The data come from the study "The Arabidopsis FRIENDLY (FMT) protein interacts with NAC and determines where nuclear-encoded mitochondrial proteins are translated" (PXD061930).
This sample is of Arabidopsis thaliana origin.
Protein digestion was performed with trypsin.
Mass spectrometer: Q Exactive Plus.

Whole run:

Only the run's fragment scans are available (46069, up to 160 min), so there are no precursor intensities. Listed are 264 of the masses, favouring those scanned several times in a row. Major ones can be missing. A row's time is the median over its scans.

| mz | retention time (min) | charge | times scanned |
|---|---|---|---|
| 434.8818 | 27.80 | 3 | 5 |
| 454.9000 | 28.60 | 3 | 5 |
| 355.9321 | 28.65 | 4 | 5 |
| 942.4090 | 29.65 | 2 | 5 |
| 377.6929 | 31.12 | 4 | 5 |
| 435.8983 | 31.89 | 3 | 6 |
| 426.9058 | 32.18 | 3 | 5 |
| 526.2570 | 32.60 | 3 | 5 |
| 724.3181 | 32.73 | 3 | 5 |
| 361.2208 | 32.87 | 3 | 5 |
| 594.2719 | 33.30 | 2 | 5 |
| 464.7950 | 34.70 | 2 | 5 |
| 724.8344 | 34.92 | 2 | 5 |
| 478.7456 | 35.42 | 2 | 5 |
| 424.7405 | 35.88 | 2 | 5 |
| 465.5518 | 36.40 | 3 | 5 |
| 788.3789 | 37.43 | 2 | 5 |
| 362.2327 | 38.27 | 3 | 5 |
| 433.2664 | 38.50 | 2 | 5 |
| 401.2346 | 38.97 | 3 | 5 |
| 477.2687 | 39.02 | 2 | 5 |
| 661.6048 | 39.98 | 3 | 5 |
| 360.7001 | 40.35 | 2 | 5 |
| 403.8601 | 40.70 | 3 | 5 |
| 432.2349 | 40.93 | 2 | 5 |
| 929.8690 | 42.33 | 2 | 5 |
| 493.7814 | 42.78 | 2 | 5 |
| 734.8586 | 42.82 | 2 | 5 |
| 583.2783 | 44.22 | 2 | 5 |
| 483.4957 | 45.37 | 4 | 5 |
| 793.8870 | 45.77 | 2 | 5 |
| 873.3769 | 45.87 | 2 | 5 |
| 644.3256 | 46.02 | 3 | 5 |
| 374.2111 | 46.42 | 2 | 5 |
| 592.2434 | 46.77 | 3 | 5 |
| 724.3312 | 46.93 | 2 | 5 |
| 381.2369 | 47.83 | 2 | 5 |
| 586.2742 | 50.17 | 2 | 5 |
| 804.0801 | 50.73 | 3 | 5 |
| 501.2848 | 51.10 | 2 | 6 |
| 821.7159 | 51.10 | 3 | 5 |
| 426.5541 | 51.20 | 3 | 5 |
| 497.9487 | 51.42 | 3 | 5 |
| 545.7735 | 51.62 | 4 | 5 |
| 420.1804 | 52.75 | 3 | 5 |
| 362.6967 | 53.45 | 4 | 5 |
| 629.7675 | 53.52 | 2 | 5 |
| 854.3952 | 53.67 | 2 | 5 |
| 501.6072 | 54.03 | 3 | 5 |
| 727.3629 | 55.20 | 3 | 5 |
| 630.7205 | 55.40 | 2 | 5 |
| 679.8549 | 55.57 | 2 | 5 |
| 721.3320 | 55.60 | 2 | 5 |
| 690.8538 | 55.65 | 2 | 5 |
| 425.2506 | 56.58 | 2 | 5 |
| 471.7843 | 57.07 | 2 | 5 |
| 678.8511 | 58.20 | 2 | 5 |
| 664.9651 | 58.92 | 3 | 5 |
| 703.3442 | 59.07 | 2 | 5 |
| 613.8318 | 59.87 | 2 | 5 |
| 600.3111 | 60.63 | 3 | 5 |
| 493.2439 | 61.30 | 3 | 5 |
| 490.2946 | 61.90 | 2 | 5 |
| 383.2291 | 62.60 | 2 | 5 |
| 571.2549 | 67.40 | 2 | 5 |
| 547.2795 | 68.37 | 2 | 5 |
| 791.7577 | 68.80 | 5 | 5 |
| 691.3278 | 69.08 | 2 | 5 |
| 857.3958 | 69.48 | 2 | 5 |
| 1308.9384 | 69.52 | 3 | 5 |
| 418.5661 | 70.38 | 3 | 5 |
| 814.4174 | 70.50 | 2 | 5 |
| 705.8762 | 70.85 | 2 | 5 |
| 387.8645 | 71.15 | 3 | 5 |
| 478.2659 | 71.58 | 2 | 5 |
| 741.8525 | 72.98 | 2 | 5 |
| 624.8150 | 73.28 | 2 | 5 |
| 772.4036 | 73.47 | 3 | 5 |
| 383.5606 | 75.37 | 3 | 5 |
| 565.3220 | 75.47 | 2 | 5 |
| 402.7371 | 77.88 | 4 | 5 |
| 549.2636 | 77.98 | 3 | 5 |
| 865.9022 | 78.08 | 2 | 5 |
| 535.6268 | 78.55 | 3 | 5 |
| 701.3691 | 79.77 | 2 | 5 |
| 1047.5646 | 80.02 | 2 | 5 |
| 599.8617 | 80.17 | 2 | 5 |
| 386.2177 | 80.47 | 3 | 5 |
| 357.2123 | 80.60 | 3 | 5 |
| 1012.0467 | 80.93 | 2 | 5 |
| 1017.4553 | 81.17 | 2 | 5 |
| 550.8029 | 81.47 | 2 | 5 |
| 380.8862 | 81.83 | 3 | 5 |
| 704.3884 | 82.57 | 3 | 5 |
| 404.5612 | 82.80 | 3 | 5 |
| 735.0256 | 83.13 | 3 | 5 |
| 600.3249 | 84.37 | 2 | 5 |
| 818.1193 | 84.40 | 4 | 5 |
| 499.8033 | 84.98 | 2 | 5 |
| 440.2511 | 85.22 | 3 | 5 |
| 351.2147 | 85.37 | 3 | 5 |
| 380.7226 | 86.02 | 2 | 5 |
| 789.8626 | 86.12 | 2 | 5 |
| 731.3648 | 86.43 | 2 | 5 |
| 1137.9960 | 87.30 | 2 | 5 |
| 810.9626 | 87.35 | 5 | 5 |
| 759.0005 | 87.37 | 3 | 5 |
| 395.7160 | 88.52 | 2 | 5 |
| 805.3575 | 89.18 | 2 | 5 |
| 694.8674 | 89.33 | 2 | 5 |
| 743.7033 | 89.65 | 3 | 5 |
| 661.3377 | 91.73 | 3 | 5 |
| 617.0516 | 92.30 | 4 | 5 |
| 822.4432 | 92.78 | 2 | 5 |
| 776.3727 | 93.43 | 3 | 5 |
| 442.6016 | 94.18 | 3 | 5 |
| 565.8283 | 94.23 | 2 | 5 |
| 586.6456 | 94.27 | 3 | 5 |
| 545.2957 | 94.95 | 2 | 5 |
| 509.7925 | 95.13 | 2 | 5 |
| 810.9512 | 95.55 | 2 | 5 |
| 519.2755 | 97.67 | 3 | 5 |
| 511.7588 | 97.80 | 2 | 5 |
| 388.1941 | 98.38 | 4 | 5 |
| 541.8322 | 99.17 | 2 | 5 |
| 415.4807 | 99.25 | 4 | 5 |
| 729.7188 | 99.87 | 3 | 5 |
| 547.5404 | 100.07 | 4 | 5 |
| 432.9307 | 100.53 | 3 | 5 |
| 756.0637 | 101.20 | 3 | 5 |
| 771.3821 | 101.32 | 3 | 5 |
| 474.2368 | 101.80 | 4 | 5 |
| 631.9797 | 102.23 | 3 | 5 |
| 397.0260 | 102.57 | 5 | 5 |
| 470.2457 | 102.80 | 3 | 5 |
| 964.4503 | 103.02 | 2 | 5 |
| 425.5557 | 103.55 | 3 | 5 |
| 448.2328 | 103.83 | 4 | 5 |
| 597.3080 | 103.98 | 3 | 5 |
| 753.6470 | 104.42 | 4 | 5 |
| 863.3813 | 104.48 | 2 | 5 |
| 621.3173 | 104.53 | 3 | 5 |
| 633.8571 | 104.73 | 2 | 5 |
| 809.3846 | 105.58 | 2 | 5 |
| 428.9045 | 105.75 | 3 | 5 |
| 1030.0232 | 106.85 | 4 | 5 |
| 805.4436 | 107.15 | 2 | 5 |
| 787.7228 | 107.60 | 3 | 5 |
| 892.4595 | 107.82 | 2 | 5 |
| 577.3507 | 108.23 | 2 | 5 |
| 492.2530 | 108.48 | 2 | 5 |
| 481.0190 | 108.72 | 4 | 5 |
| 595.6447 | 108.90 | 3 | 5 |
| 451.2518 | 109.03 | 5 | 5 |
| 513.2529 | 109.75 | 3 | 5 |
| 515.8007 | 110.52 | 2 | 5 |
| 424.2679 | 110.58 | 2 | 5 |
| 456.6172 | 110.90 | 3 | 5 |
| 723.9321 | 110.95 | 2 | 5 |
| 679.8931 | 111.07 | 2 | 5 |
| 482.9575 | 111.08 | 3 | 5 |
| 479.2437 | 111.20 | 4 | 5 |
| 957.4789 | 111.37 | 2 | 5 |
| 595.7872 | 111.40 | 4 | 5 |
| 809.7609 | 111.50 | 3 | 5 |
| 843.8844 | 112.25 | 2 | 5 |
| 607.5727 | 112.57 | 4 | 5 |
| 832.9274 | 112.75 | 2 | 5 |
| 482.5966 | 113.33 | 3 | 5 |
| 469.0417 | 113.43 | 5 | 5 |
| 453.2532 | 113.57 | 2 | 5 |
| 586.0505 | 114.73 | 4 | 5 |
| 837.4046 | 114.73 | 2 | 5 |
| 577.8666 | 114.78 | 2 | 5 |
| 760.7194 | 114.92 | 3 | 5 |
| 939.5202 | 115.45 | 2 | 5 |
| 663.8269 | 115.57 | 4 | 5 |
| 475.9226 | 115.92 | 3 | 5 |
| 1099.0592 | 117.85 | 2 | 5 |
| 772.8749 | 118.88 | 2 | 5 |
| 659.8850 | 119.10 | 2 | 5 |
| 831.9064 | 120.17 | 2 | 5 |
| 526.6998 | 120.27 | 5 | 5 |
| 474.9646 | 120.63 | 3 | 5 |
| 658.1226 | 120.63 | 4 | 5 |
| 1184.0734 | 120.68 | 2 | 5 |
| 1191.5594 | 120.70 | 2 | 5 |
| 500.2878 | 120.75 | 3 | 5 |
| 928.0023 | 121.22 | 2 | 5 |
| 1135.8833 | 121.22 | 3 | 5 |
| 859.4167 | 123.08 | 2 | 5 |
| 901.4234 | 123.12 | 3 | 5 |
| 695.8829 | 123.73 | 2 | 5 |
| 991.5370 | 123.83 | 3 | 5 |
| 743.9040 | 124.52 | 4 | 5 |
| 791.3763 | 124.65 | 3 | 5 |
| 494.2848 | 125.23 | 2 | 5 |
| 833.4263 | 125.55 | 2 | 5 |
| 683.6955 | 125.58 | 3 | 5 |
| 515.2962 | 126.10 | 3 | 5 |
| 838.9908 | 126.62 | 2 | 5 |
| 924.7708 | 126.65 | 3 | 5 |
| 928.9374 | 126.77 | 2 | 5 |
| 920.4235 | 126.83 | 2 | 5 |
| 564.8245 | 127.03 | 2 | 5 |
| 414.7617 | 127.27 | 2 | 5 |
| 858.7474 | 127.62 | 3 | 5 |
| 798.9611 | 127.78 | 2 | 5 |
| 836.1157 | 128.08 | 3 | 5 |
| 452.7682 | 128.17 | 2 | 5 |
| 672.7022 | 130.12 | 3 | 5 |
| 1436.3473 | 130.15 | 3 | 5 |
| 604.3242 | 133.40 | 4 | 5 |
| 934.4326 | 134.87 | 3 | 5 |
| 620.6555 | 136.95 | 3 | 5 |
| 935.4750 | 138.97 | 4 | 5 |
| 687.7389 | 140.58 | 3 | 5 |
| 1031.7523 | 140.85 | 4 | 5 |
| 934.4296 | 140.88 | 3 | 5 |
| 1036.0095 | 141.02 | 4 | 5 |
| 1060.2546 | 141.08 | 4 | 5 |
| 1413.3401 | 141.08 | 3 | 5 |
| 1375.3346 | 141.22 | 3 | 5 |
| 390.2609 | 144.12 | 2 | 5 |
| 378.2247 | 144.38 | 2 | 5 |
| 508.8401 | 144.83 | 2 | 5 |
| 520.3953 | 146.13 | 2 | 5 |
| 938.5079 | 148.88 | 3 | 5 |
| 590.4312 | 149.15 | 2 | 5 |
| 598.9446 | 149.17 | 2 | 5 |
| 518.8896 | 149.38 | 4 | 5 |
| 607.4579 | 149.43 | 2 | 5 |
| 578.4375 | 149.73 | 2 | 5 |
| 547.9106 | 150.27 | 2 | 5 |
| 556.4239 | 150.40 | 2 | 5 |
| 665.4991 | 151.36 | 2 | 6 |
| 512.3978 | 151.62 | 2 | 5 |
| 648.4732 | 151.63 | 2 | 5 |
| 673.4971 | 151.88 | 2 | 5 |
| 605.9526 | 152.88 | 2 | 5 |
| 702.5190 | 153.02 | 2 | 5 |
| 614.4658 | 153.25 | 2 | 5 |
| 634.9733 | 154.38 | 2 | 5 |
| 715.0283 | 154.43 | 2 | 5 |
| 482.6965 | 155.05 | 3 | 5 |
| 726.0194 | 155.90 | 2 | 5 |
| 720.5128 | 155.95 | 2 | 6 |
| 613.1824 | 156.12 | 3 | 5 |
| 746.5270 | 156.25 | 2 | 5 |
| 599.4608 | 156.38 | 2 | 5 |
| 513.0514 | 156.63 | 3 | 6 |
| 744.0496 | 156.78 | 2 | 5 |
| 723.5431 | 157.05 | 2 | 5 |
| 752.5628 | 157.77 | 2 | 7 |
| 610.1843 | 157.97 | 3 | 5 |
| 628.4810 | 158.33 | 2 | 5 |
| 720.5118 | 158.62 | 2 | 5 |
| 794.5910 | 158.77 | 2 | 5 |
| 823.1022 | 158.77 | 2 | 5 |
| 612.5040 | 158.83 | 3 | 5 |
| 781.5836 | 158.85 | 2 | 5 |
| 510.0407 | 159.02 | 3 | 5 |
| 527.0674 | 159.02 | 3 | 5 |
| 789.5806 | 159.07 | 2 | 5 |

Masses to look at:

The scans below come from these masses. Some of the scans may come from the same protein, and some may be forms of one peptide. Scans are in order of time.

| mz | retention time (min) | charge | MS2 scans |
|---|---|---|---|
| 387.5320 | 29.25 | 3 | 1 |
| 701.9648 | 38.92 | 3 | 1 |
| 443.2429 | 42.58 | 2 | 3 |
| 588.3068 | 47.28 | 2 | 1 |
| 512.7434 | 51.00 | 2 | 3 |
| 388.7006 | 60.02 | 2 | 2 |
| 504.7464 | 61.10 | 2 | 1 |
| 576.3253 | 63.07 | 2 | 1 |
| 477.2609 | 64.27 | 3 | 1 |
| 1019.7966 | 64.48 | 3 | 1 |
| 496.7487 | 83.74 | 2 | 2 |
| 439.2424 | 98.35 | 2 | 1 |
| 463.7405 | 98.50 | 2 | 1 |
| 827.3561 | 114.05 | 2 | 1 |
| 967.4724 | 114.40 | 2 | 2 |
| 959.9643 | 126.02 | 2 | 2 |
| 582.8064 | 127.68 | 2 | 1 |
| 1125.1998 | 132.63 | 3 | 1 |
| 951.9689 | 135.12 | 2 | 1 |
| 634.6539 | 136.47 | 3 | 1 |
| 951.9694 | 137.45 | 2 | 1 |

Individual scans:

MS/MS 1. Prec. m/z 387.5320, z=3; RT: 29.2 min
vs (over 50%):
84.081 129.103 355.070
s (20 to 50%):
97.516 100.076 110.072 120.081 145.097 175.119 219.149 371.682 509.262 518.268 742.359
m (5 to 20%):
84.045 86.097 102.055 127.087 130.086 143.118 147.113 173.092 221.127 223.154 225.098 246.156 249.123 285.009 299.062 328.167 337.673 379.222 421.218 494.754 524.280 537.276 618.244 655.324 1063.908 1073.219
Call: ATFVSHGNTAR
Confidence: very high
Fragment ions: {"immonium H": 110.072, "immonium F": 120.081, "a2": 145.097, "b2": 173.092, "y1": 175.119, "y2": 246.156, "y6^2": 328.167, "y7^2": 371.682, "y8^2": 421.218, "y9^2": 494.754, "y5": 518.268, "y6": 655.324, "y7": 742.359}

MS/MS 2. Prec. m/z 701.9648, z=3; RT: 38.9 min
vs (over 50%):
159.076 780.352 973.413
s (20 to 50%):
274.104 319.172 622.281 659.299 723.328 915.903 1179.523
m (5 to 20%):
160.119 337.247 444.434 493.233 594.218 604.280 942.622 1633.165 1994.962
Call: SADGEEAQHGDNLGTESSGSR
Confidence: high
Fragment ions: {"b2": 159.076, "b3": 274.104, "y3": 319.172, "y5": 493.233, "y6-H2O": 604.280, "y6": 622.281, "y7": 723.328, "y8": 780.352, "y18^2": 915.903, "y19^2": 973.413, "y12": 1179.523}

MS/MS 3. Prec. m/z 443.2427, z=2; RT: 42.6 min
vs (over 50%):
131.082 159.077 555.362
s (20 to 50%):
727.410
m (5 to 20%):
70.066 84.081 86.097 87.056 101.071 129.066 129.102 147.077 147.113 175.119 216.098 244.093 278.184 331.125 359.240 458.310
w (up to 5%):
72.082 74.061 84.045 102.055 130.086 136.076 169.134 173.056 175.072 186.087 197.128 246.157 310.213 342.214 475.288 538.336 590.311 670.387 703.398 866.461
Call: SAGDPVLAR
Confidence: very high
Fragment ions: {"immonium P": 70.066, "immonium V": 72.082, "immonium L/I": 86.097, "internal AG-CO": 101.071, "internal AG": 129.066, "a2": 131.082, "b2": 159.077, "internal PV-CO": 169.134, "internal GD": 173.056, "y1": 175.119, "internal PV": 197.128, "b3": 216.098, "internal AGD": 244.093, "y2": 246.157, "y5^2": 278.184, "internal PVL": 310.213, "b4": 331.125, "y3-NH3": 342.214, "y3": 359.240, "y4": 458.310, "y5-NH3": 538.336, "y5": 555.362, "y6": 670.387, "y7": 727.410}
Likely co-fragmented peptide: SSTGQYLDKAEK/3 at m/z 442.89, with y1 147.113, b2 175.072, y4 475.288, y5 590.311, y6 703.398, y7 866.461

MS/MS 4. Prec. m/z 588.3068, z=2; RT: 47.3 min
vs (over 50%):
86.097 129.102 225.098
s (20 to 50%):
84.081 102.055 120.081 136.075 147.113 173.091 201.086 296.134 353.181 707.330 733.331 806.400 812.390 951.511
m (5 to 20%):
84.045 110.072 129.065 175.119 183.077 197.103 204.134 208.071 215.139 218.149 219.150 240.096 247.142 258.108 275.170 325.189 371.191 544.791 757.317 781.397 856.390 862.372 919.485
Call: SHAVTLYEAGK
Confidence: very high
Fragment ions: {"immonium E-H2O": 84.045, "immonium K-NH3": 84.081, "immonium L/I": 86.097, "immonium E": 102.055, "immonium H": 110.072, "y1-H2O": 129.102, "immonium Y": 136.075, "y1": 147.113, "a2": 197.103, "y2": 204.134, "b2": 225.098, "internal EAG-H2O": 240.096, "internal EAG": 258.108, "y3": 275.170, "b3": 296.134, "y10^2": 544.791, "y7": 781.397, "y9": 951.511}

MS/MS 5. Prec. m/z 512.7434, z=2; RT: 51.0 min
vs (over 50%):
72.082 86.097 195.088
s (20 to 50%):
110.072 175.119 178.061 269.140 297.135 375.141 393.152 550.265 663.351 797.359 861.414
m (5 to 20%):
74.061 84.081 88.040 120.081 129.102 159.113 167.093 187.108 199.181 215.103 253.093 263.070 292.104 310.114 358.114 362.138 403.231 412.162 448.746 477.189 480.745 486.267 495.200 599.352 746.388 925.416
Call: VDM[Oxidation]LM[Oxidation]VER
Confidence: very high
Fragment ions: {"immonium V": 72.082, "immonium L/I": 86.097, "immonium D": 88.040, "y1": 175.119, "a2": 187.108, "b2": 215.103, "b3": 362.138, "y3": 403.231, "parent-CH4SO^2": 480.745, "y4-CH4SO": 486.267, "y4": 550.265, "y5-CH4SO": 599.352, "y5": 663.351, "y6-CH4SO": 746.388, "y7-CH4SO": 861.414, "y7": 925.416}

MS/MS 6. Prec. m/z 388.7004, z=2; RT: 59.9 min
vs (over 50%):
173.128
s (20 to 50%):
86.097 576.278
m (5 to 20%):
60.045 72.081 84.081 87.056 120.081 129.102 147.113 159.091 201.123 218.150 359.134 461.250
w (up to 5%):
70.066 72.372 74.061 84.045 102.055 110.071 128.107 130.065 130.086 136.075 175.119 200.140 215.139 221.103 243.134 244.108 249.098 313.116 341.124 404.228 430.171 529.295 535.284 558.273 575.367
Call: SLDGWAK
Confidence: very high
Fragment ions: {"a1": 60.045, "immonium K-NH3": 84.081, "immonium L/I": 86.097, "y1-H2O": 129.102, "y1-NH3": 130.086, "y1": 147.113, "immonium W": 159.091, "a2": 173.128, "y2-H2O": 200.140, "b2": 201.123, "y2": 218.150, "internal GW": 244.108, "internal DGW": 359.134, "y3": 404.228, "internal DGWA": 430.171, "y4": 461.250, "y5": 576.278}

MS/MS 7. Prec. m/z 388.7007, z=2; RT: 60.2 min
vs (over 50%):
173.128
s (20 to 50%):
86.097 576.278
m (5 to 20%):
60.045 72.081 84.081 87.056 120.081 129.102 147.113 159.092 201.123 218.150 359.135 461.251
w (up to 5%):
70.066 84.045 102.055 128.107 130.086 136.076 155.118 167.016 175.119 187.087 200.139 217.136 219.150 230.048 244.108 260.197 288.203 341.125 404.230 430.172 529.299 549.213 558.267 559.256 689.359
Same precursor as scan 6 and at about the same time. Shared peaks include that scan's b2, y1, y2, y3, y4 and y5.
Call: SLDGWAK
Confidence: very high
Fragment ions: {"a1": 60.045, "immonium K-NH3": 84.081, "immonium L/I": 86.097, "y1-H2O": 129.102, "y1-NH3": 130.086, "y1": 147.113, "immonium W": 159.092, "a2": 173.128, "y2-H2O": 200.139, "b2": 201.123, "y2": 218.150, "internal GW": 244.108, "internal DGW": 359.135, "y3": 404.230, "internal DGWA": 430.172, "y4": 461.251, "y5-H2O": 558.267, "b5": 559.256, "y5": 576.278, "y6": 689.359}

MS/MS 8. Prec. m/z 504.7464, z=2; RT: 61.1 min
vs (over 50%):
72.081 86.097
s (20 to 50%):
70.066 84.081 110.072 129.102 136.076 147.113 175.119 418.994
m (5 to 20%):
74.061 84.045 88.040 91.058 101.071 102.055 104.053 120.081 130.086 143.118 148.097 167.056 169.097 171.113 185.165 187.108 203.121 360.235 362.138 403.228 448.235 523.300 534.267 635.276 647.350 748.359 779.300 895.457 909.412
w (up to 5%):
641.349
Relative to scan 5, this peptide measures about 15.99 Da lighter. Recurring here: scan 5's b3, y1 and y3. Shifted by that mass: scan 5's y4 to 534.267, y5 to 647.350, y7 to 909.412.
Call: VDM[Oxidation]LMVER
Confidence: very high
Fragment ions: {"immonium V": 72.081, "immonium E-H2O": 84.045, "immonium L/I": 86.097, "immonium D": 88.040, "immonium E": 102.055, "immonium M": 104.053, "y1": 175.119, "a2": 187.108, "b3": 362.138, "y3": 403.228, "y4": 534.267, "y5": 647.350, "y7": 909.412}

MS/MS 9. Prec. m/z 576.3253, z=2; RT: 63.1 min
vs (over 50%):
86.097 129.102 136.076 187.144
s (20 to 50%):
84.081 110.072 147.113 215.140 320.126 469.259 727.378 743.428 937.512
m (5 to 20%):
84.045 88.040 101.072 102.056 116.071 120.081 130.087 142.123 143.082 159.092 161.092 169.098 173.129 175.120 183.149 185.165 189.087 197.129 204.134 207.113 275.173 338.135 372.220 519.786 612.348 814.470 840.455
Call: LTPLDSHLAGK
Confidence: very high
Fragment ions: {"immonium K-NH3": 84.081, "immonium L/I": 86.097, "immonium D": 88.040, "immonium H": 110.072, "y1-H2O": 129.102, "y1-NH3": 130.087, "y1": 147.113, "a2": 187.144, "b2-H2O": 197.129, "y2": 204.134, "b2": 215.140, "y3": 275.173, "y9^2": 469.259, "y10^2": 519.786, "y6": 612.348, "y7": 727.378, "y8": 840.455, "y9": 937.512}

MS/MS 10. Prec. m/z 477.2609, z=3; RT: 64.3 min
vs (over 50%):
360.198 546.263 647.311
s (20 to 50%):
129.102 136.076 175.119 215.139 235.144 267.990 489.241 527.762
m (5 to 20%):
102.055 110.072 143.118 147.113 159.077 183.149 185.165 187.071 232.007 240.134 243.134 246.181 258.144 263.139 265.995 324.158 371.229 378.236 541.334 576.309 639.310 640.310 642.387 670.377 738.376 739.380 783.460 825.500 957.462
Call: LEKLEGLTGEGQR
Confidence: very high
Fragment ions: {"immonium E": 102.055, "internal TG": 159.077, "y1": 175.119, "internal EG": 187.071, "a2": 215.139, "internal EK-H2O": 240.134, "b2": 243.134, "internal EK": 258.144, "y6^2": 324.158, "y3": 360.198, "b3": 371.229, "y4": 489.241, "y5": 546.263, "y6": 647.311, "b6": 670.377, "b7": 783.460}

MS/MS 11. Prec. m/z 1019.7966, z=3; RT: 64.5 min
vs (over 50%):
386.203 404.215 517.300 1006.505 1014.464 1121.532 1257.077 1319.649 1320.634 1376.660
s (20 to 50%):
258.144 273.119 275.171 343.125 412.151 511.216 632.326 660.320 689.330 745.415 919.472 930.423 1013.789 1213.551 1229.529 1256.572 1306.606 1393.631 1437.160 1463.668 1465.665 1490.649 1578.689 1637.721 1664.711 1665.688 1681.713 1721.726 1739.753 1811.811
Call: QGSSSVSGTRPSDSSSSSGPTDSSSLDIEQK
Confidence: very high
Fragment ions: {"y2-NH3": 258.144, "b3": 273.119, "y2": 275.171, "b4-NH3": 343.125, "y3-H2O": 386.203, "y3": 404.215, "y4": 517.300, "y5": 632.326, "y12^2": 660.320, "y6": 745.415, "y8": 919.472, "b10-NH3": 930.423, "y9": 1006.505, "parent-H2O^3": 1013.789, "y10": 1121.532, "b26^2": 1213.551, "b13-NH3": 1229.529, "y25^2": 1256.572, "y25^2+i": 1257.077, "y12": 1319.649, "y13": 1376.660, "y14": 1463.668, "b16-NH3": 1490.649, "b18-NH3": 1664.711, "b18": 1681.713, "b19-NH3": 1721.726, "y18": 1811.811}

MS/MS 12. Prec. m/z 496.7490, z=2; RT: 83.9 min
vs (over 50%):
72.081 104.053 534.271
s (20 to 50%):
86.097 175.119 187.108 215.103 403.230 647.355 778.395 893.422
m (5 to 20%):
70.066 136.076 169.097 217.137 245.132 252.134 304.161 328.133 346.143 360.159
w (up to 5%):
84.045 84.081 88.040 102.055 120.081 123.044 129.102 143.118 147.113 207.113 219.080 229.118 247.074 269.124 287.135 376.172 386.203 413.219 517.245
Compared with scan 8, this peptide measures about 15.99 Da lighter. Shared peaks include scan 8's y1, y3, y4 and y5. Moved by the same mass: that scan's b3 to 346.143, y7 to 893.422.
Call: VDMLMVER
Confidence: very high
Fragment ions: {"immonium V": 72.081, "immonium E-H2O": 84.045, "immonium L/I": 86.097, "immonium D": 88.040, "immonium E": 102.055, "immonium M": 104.053, "y1": 175.119, "a2": 187.108, "b2": 215.103, "internal ML-CO": 217.137, "internal DM-CO": 219.080, "internal VE": 229.118, "internal ML": 245.132, "internal DM": 247.074, "y2-NH3": 287.135, "y2": 304.161, "b3-H2O": 328.133, "b3": 346.143, "internal DML": 360.159, "internal MLM": 376.172, "y3-NH3": 386.203, "y3": 403.230, "y4-NH3": 517.245, "y4": 534.271, "y5": 647.355, "y6": 778.395, "y7": 893.422}

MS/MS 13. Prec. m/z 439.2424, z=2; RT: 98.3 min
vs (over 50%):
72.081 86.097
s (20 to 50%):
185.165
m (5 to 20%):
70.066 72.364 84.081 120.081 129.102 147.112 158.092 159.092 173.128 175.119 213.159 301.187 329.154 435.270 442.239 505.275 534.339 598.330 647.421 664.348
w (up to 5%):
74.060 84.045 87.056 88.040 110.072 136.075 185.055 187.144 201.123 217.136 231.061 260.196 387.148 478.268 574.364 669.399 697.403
Call: DDIVFLR
Confidence: high
Fragment ions: {"immonium V": 72.081, "immonium L/I": 86.097, "a1": 88.040, "immonium F": 120.081, "y1-NH3": 158.092, "y1": 175.119, "internal IV-CO": 185.165, "internal IV": 213.159, "b2": 231.061, "y3": 435.270, "y4": 534.339, "y5": 647.421}
Likely co-fragmented peptide: RGDIVGVIGFPGK/3 at m/z 438.92, with y1 147.112, y3 301.187, b3 329.154, b4 442.239, y5 505.275, b6 598.330, b7 697.403

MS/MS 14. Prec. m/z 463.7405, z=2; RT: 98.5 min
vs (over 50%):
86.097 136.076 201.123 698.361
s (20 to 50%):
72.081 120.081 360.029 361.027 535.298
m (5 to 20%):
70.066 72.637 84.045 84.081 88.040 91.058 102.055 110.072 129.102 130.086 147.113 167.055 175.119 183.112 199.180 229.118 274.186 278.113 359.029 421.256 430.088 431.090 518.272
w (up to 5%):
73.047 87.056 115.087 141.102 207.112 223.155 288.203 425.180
Call: DLYNFVR
Confidence: very high
Fragment ions: {"immonium V": 72.081, "immonium L/I": 86.097, "immonium N": 87.056, "a1": 88.040, "immonium F": 120.081, "immonium Y": 136.076, "y1": 175.119, "a2": 201.123, "b2": 229.118, "y2": 274.186, "internal YN": 278.113, "y3": 421.256, "internal YNF": 425.180, "y4-NH3": 518.272, "y4": 535.298, "y5": 698.361}

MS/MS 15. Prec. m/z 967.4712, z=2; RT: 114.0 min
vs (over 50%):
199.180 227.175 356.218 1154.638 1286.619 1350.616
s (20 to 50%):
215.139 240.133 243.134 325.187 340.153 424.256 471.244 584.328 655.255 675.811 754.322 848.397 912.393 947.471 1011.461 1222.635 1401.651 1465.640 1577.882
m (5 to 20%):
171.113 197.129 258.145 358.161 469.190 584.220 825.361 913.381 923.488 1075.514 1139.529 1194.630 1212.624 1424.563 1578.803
Call: LLEIDPNGAVSAVADM[Oxidation]M[Oxidation]R
Confidence: very high
Fragment ions: {"internal AV": 171.113, "a2": 199.180, "internal LE-CO": 215.139, "b2": 227.175, "internal AVS-H2O": 240.133, "internal LE": 243.134, "internal AVS": 258.145, "internal EID-H2O": 340.153, "b3": 356.218, "internal EID": 358.161, "y3": 469.190, "internal LEID": 471.244, "y4": 584.220, "b5": 584.328, "y5": 655.255, "y13^2": 675.811, "y6": 754.322, "y7": 825.361, "y8-CH4SO": 848.397, "y8": 912.393, "b9": 923.488, "y9": 1011.461, "y11-CH4SO": 1075.514, "y11": 1139.529, "y13-CH4SO": 1286.619, "y13": 1350.616, "y14-CH4SO": 1401.651, "y14": 1465.640}

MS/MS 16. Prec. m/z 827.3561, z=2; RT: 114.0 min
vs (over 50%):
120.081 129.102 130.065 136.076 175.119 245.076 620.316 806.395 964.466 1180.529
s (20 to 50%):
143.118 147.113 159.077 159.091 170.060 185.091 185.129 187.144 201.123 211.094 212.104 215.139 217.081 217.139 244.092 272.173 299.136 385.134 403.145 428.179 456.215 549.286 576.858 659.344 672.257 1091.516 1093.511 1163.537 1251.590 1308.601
Call: DETGASESAWASWTR
Confidence: high
Fragment ions: {"internal TG": 159.077, "immonium W": 159.091, "y1": 175.119, "a2": 217.081, "b2": 245.076, "b4-H2O": 385.134, "b4": 403.145, "y4": 549.286, "y5": 620.316, "b7-H2O": 672.257, "y6": 806.395, "y8": 964.466, "y9": 1093.511, "y10": 1180.529, "y11": 1251.590, "y12": 1308.601}

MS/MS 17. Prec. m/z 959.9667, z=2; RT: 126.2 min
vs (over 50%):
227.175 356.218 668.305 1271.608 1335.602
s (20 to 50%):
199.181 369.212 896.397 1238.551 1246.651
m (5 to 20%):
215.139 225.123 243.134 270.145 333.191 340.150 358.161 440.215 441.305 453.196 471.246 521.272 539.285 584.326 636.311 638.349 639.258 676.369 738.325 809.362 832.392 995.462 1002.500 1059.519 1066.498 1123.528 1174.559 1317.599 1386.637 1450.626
Compared with scan 15, the neutral mass is about 15.01 Da lighter. The peaks in common include that scan's b2, b3 and b5. Moved by the same mass, divided by the ion's charge: that scan's y13 to 1335.602, y13^2 to 668.305, y14 to 1450.626.
Call: LLEIDPN[Deamidated]GAVSAVADM[Oxidation]MR
Confidence: low
Lower-ranked matches: LLEIDPN[Deamidated]GAVSAVADMM[Oxidation]R [low]
Fragment ions for the leading candidate: {"a2": 199.181, "internal LE-CO": 215.139, "internal LE-H2O": 225.123, "b2": 227.175, "internal LE": 243.134, "internal EID-H2O": 340.150, "b3": 356.218, "internal EID": 358.161, "internal PN[Deamidated]GAV": 440.215, "y3": 453.196, "internal LEID": 471.246, "b5": 584.326, "y5": 639.258, "y13^2": 668.305, "y6": 738.325, "y7": 809.362, "y8-CH4SO": 832.392, "y8": 896.397, "y9": 995.462, "y10-CH4SO": 1002.500, "y11-CH4SO": 1059.519, "y10": 1066.498, "y11": 1123.528, "y12-CH4SO": 1174.559, "y12": 1238.551, "y13-CH4SO": 1271.608, "y13-H2O": 1317.599, "y13": 1335.602, "y14-CH4SO": 1386.637, "y14": 1450.626}

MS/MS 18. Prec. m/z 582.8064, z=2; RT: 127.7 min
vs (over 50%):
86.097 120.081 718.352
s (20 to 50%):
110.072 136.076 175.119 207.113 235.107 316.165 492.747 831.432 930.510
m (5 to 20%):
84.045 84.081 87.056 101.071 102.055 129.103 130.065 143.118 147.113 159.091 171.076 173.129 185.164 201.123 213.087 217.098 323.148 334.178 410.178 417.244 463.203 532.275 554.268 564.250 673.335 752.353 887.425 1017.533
Call: FSVIWDLER
Confidence: very high
Fragment ions: {"immonium E-H2O": 84.045, "immonium L/I": 86.097, "immonium E": 102.055, "immonium F": 120.081, "immonium W": 159.091, "y1": 175.119, "a2": 207.113, "b2-H2O": 217.098, "b2": 235.107, "b3-H2O": 316.165, "b3": 334.178, "y3": 417.244, "y4": 532.275, "y5": 718.352, "y6": 831.432, "y7": 930.510, "y8": 1017.533}

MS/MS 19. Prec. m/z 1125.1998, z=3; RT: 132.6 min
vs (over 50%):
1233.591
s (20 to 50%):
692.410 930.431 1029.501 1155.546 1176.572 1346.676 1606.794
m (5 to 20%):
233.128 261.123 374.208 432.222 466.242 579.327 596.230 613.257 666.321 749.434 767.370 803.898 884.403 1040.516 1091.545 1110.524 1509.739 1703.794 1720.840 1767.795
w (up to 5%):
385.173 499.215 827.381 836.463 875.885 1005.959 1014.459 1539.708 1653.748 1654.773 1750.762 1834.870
Call: TVQHLIGSGM[Oxidation]DPGTENNPYLGFVYTSFQER
Confidence: very high
Fragment ions: {"internal PY-CO": 233.128, "internal PY": 261.123, "internal PYL": 374.208, "internal PGTE": 385.173, "y3": 432.222, "b4": 466.242, "internal PGTEN": 499.215, "b5": 579.327, "internal PGTENN": 613.257, "y5": 666.321, "b6": 692.410, "b7": 749.434, "y6": 767.370, "y13^2": 803.898, "b16^2": 827.381, "b8": 836.463, "b17-NH3^2": 875.885, "b17^2": 884.403, "y7": 930.431, "b19^2": 1014.459, "y8": 1029.501, "b10": 1040.516, "b11-CH4SO": 1091.545, "b11": 1155.546, "y9": 1176.572, "y10": 1233.591, "y11": 1346.676, "y12": 1509.739, "b15": 1539.708, "y13": 1606.794, "b16": 1653.748, "y14-NH3": 1703.794, "y14": 1720.840, "b17-NH3": 1750.762, "b17": 1767.795, "y15": 1834.870}

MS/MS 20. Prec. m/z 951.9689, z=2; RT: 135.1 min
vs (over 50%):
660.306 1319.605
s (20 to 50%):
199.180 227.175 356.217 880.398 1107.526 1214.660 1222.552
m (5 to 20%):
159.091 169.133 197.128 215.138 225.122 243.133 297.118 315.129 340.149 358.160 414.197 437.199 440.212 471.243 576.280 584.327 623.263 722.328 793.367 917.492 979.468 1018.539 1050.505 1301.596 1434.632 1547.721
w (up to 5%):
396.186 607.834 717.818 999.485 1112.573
Against scan 15, the neutral mass is about 31.00 Da lighter. Recurring here: scan 15's b2, b3 and b5. Moved by the same mass, divided by the ion's charge: that scan's y13 to 1319.605, y13^2 to 660.306, y14 to 1434.632.
Call: LLEIDPN[Deamidated]GAVSAVADMMR
Confidence: very high
Fragment ions: {"a2": 199.180, "internal LE-CO": 215.138, "internal LE-H2O": 225.122, "b2": 227.175, "internal LE": 243.133, "internal EID-H2O": 340.149, "b3": 356.217, "internal EID": 358.160, "y3": 437.199, "internal PN[Deamidated]GAV": 440.212, "internal LEID": 471.243, "b5": 584.327, "y5": 623.263, "y13^2": 660.306, "y14^2": 717.818, "y6": 722.328, "y7": 793.367, "y8": 880.398, "y9": 979.468, "y10": 1050.505, "y11": 1107.526, "y12": 1222.552, "y13-H2O": 1301.596, "y13": 1319.605, "y14": 1434.632, "y15": 1547.721}

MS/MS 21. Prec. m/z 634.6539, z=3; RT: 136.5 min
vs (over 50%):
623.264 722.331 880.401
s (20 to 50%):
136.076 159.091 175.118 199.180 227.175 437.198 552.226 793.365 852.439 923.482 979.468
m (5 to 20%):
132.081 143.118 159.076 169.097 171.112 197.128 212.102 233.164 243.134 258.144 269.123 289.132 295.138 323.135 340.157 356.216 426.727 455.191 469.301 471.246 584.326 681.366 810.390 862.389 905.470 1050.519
Against scan 20, the neutral mass is about 0.98 Da lighter. Shared peaks include that scan's b3, b5, y3, y5, y6, y7, y8 and y9.
Call: LLEIDPNGAVSAVADMMR
Confidence: very high
Fragment ions: {"internal AV-CO": 143.118, "internal SA": 159.076, "internal AV": 171.112, "y1": 175.118, "a2": 199.180, "internal PN": 212.102, "b2": 227.175, "internal LE": 243.134, "internal AVS": 258.144, "internal PNG": 269.123, "y2-NH3": 289.132, "b3": 356.216, "y3": 437.198, "b4": 469.301, "internal LEID": 471.246, "y4": 552.226, "b5": 584.326, "y5": 623.264, "y6": 722.331, "y7": 793.365, "b8": 852.439, "y8-H2O": 862.389, "y8": 880.401, "b9-H2O": 905.470, "b9": 923.482, "y9": 979.468}

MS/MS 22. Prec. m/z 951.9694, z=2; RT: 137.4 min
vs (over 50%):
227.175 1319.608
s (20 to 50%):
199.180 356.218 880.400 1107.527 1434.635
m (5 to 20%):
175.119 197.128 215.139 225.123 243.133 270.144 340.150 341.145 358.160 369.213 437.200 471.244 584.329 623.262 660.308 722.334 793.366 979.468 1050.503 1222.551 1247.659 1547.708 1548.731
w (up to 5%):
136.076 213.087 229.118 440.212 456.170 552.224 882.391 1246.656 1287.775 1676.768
The same precursor as scan 20, but 2 min later. Shared peaks include that scan's y9, y10, y11, y12, y13, y13^2, y14 and y15.
Call: LLEIDPN[Deamidated]GAVSAVADMMR
Confidence: very high
Fragment ions: {"y1": 175.119, "a2": 199.180, "internal DP": 213.087, "internal LE-CO": 215.139, "internal LE-H2O": 225.123, "b2": 227.175, "internal ID": 229.118, "internal LE": 243.133, "internal EID-H2O": 340.150, "internal PN[Deamidated]GA": 341.145, "b3": 356.218, "internal EID": 358.160, "y3": 437.200, "internal PN[Deamidated]GAV": 440.212, "internal LEID": 471.244, "y4": 552.224, "b5": 584.329, "y5": 623.262, "y13^2": 660.308, "y6": 722.334, "y7": 793.366, "y8": 880.400, "y9": 979.468, "y10": 1050.503, "y11": 1107.527, "y12": 1222.551, "y13": 1319.608, "y14": 1434.635, "y15": 1547.708, "y16": 1676.768}

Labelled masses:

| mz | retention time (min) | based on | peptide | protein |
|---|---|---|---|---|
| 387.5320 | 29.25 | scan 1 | ATFVSHGNTAR | S-ACP-DES6 |
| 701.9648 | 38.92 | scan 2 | SADGEEAQHGDNLGTESSGSR | Protein FAM91A1 (A0A5S9WLU8) |
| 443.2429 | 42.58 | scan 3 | SAGDPVLAR | S-ACP-DES6 |
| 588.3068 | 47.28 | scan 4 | SHAVTLYEAGK | Protein FAM91A1 (A0A5S9WLU8) |
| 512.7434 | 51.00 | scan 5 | VDM[Oxidation]LM[Oxidation]VER | S-ACP-DES6 |
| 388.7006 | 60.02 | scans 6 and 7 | SLDGWAK | S-ACP-DES6 |
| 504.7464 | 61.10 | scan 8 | VDM[Oxidation]LMVER | S-ACP-DES6 |
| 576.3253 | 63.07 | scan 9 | LTPLDSHLAGK | Uncharacterized protein (A0A384LQM2) |
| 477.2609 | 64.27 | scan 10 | LEKLEGLTGEGQR | S-ACP-DES6 |
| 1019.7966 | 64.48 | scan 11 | QGSSSVSGTRPSDSSSSSGPTDSSSLDIEQK | Uncharacterized protein (A0A384LQM2) |
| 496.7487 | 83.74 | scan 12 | VDMLMVER | S-ACP-DES6 |
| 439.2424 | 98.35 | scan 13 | DDIVFLR | PAT1H1 (or a close relative) |
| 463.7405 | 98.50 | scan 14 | DLYNFVR | PAT1H1 |
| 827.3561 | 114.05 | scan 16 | DETGASESAWASWTR | S-ACP-DES6 |
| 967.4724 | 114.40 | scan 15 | LLEIDPNGAVSAVADM[Oxidation]M[Oxidation]R | S-ACP-DES6 |
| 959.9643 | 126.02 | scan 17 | LLEIDPN[Deamidated]GAVSAVADM[Oxidation]MR (site uncertain) | S-ACP-DES6 |
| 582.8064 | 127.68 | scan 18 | FSVIWDLER | Uncharacterized protein (A0A384LQM2) |
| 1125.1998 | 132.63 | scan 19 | TVQHLIGSGM[Oxidation]DPGTENNPYLGFVYTSFQER | S-ACP-DES6 |
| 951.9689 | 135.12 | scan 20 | LLEIDPN[Deamidated]GAVSAVADMMR | S-ACP-DES6 |
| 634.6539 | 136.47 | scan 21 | LLEIDPNGAVSAVADMMR | S-ACP-DES6 |
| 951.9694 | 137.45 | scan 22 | LLEIDPN[Deamidated]GAVSAVADMMR | S-ACP-DES6 |

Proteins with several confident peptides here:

- Scans 1, 3, 5, 6, 7, 8, 10, 12, 15, 16, 17, 19, 20, 21 and 22: 8 peptides of Stearoyl-[acyl-carrier-protein] 9-desaturase 6, chloroplastic (S-ACP-DES6, Q84VY3). These scans cover residues 65-71, 148-162, 185-233, 237-245, 268-285 and 335-347 of its 391 residues.
- Scans 2 and 4: 2 peptides of Protein FAM91A1 (C24_LOCUS3421, A0A5S9WLU8). These scans cover residues 392-412 and 441-451 of its 1054 residues.
- Scans 9, 11 and 18: 3 peptides of Uncharacterized protein (At3g19240, A0A384LQM2). These scans cover residues 37-67, 531-541 and 570-578 of its 648 residues.
- Scans 13 and 14: 2 peptides of Protein PAT1 homolog 1 (PAT1H1, F4J077). These scans cover residues 8-14 and 556-562 of its 782 residues. 1 of the peptides could also come from a close relative.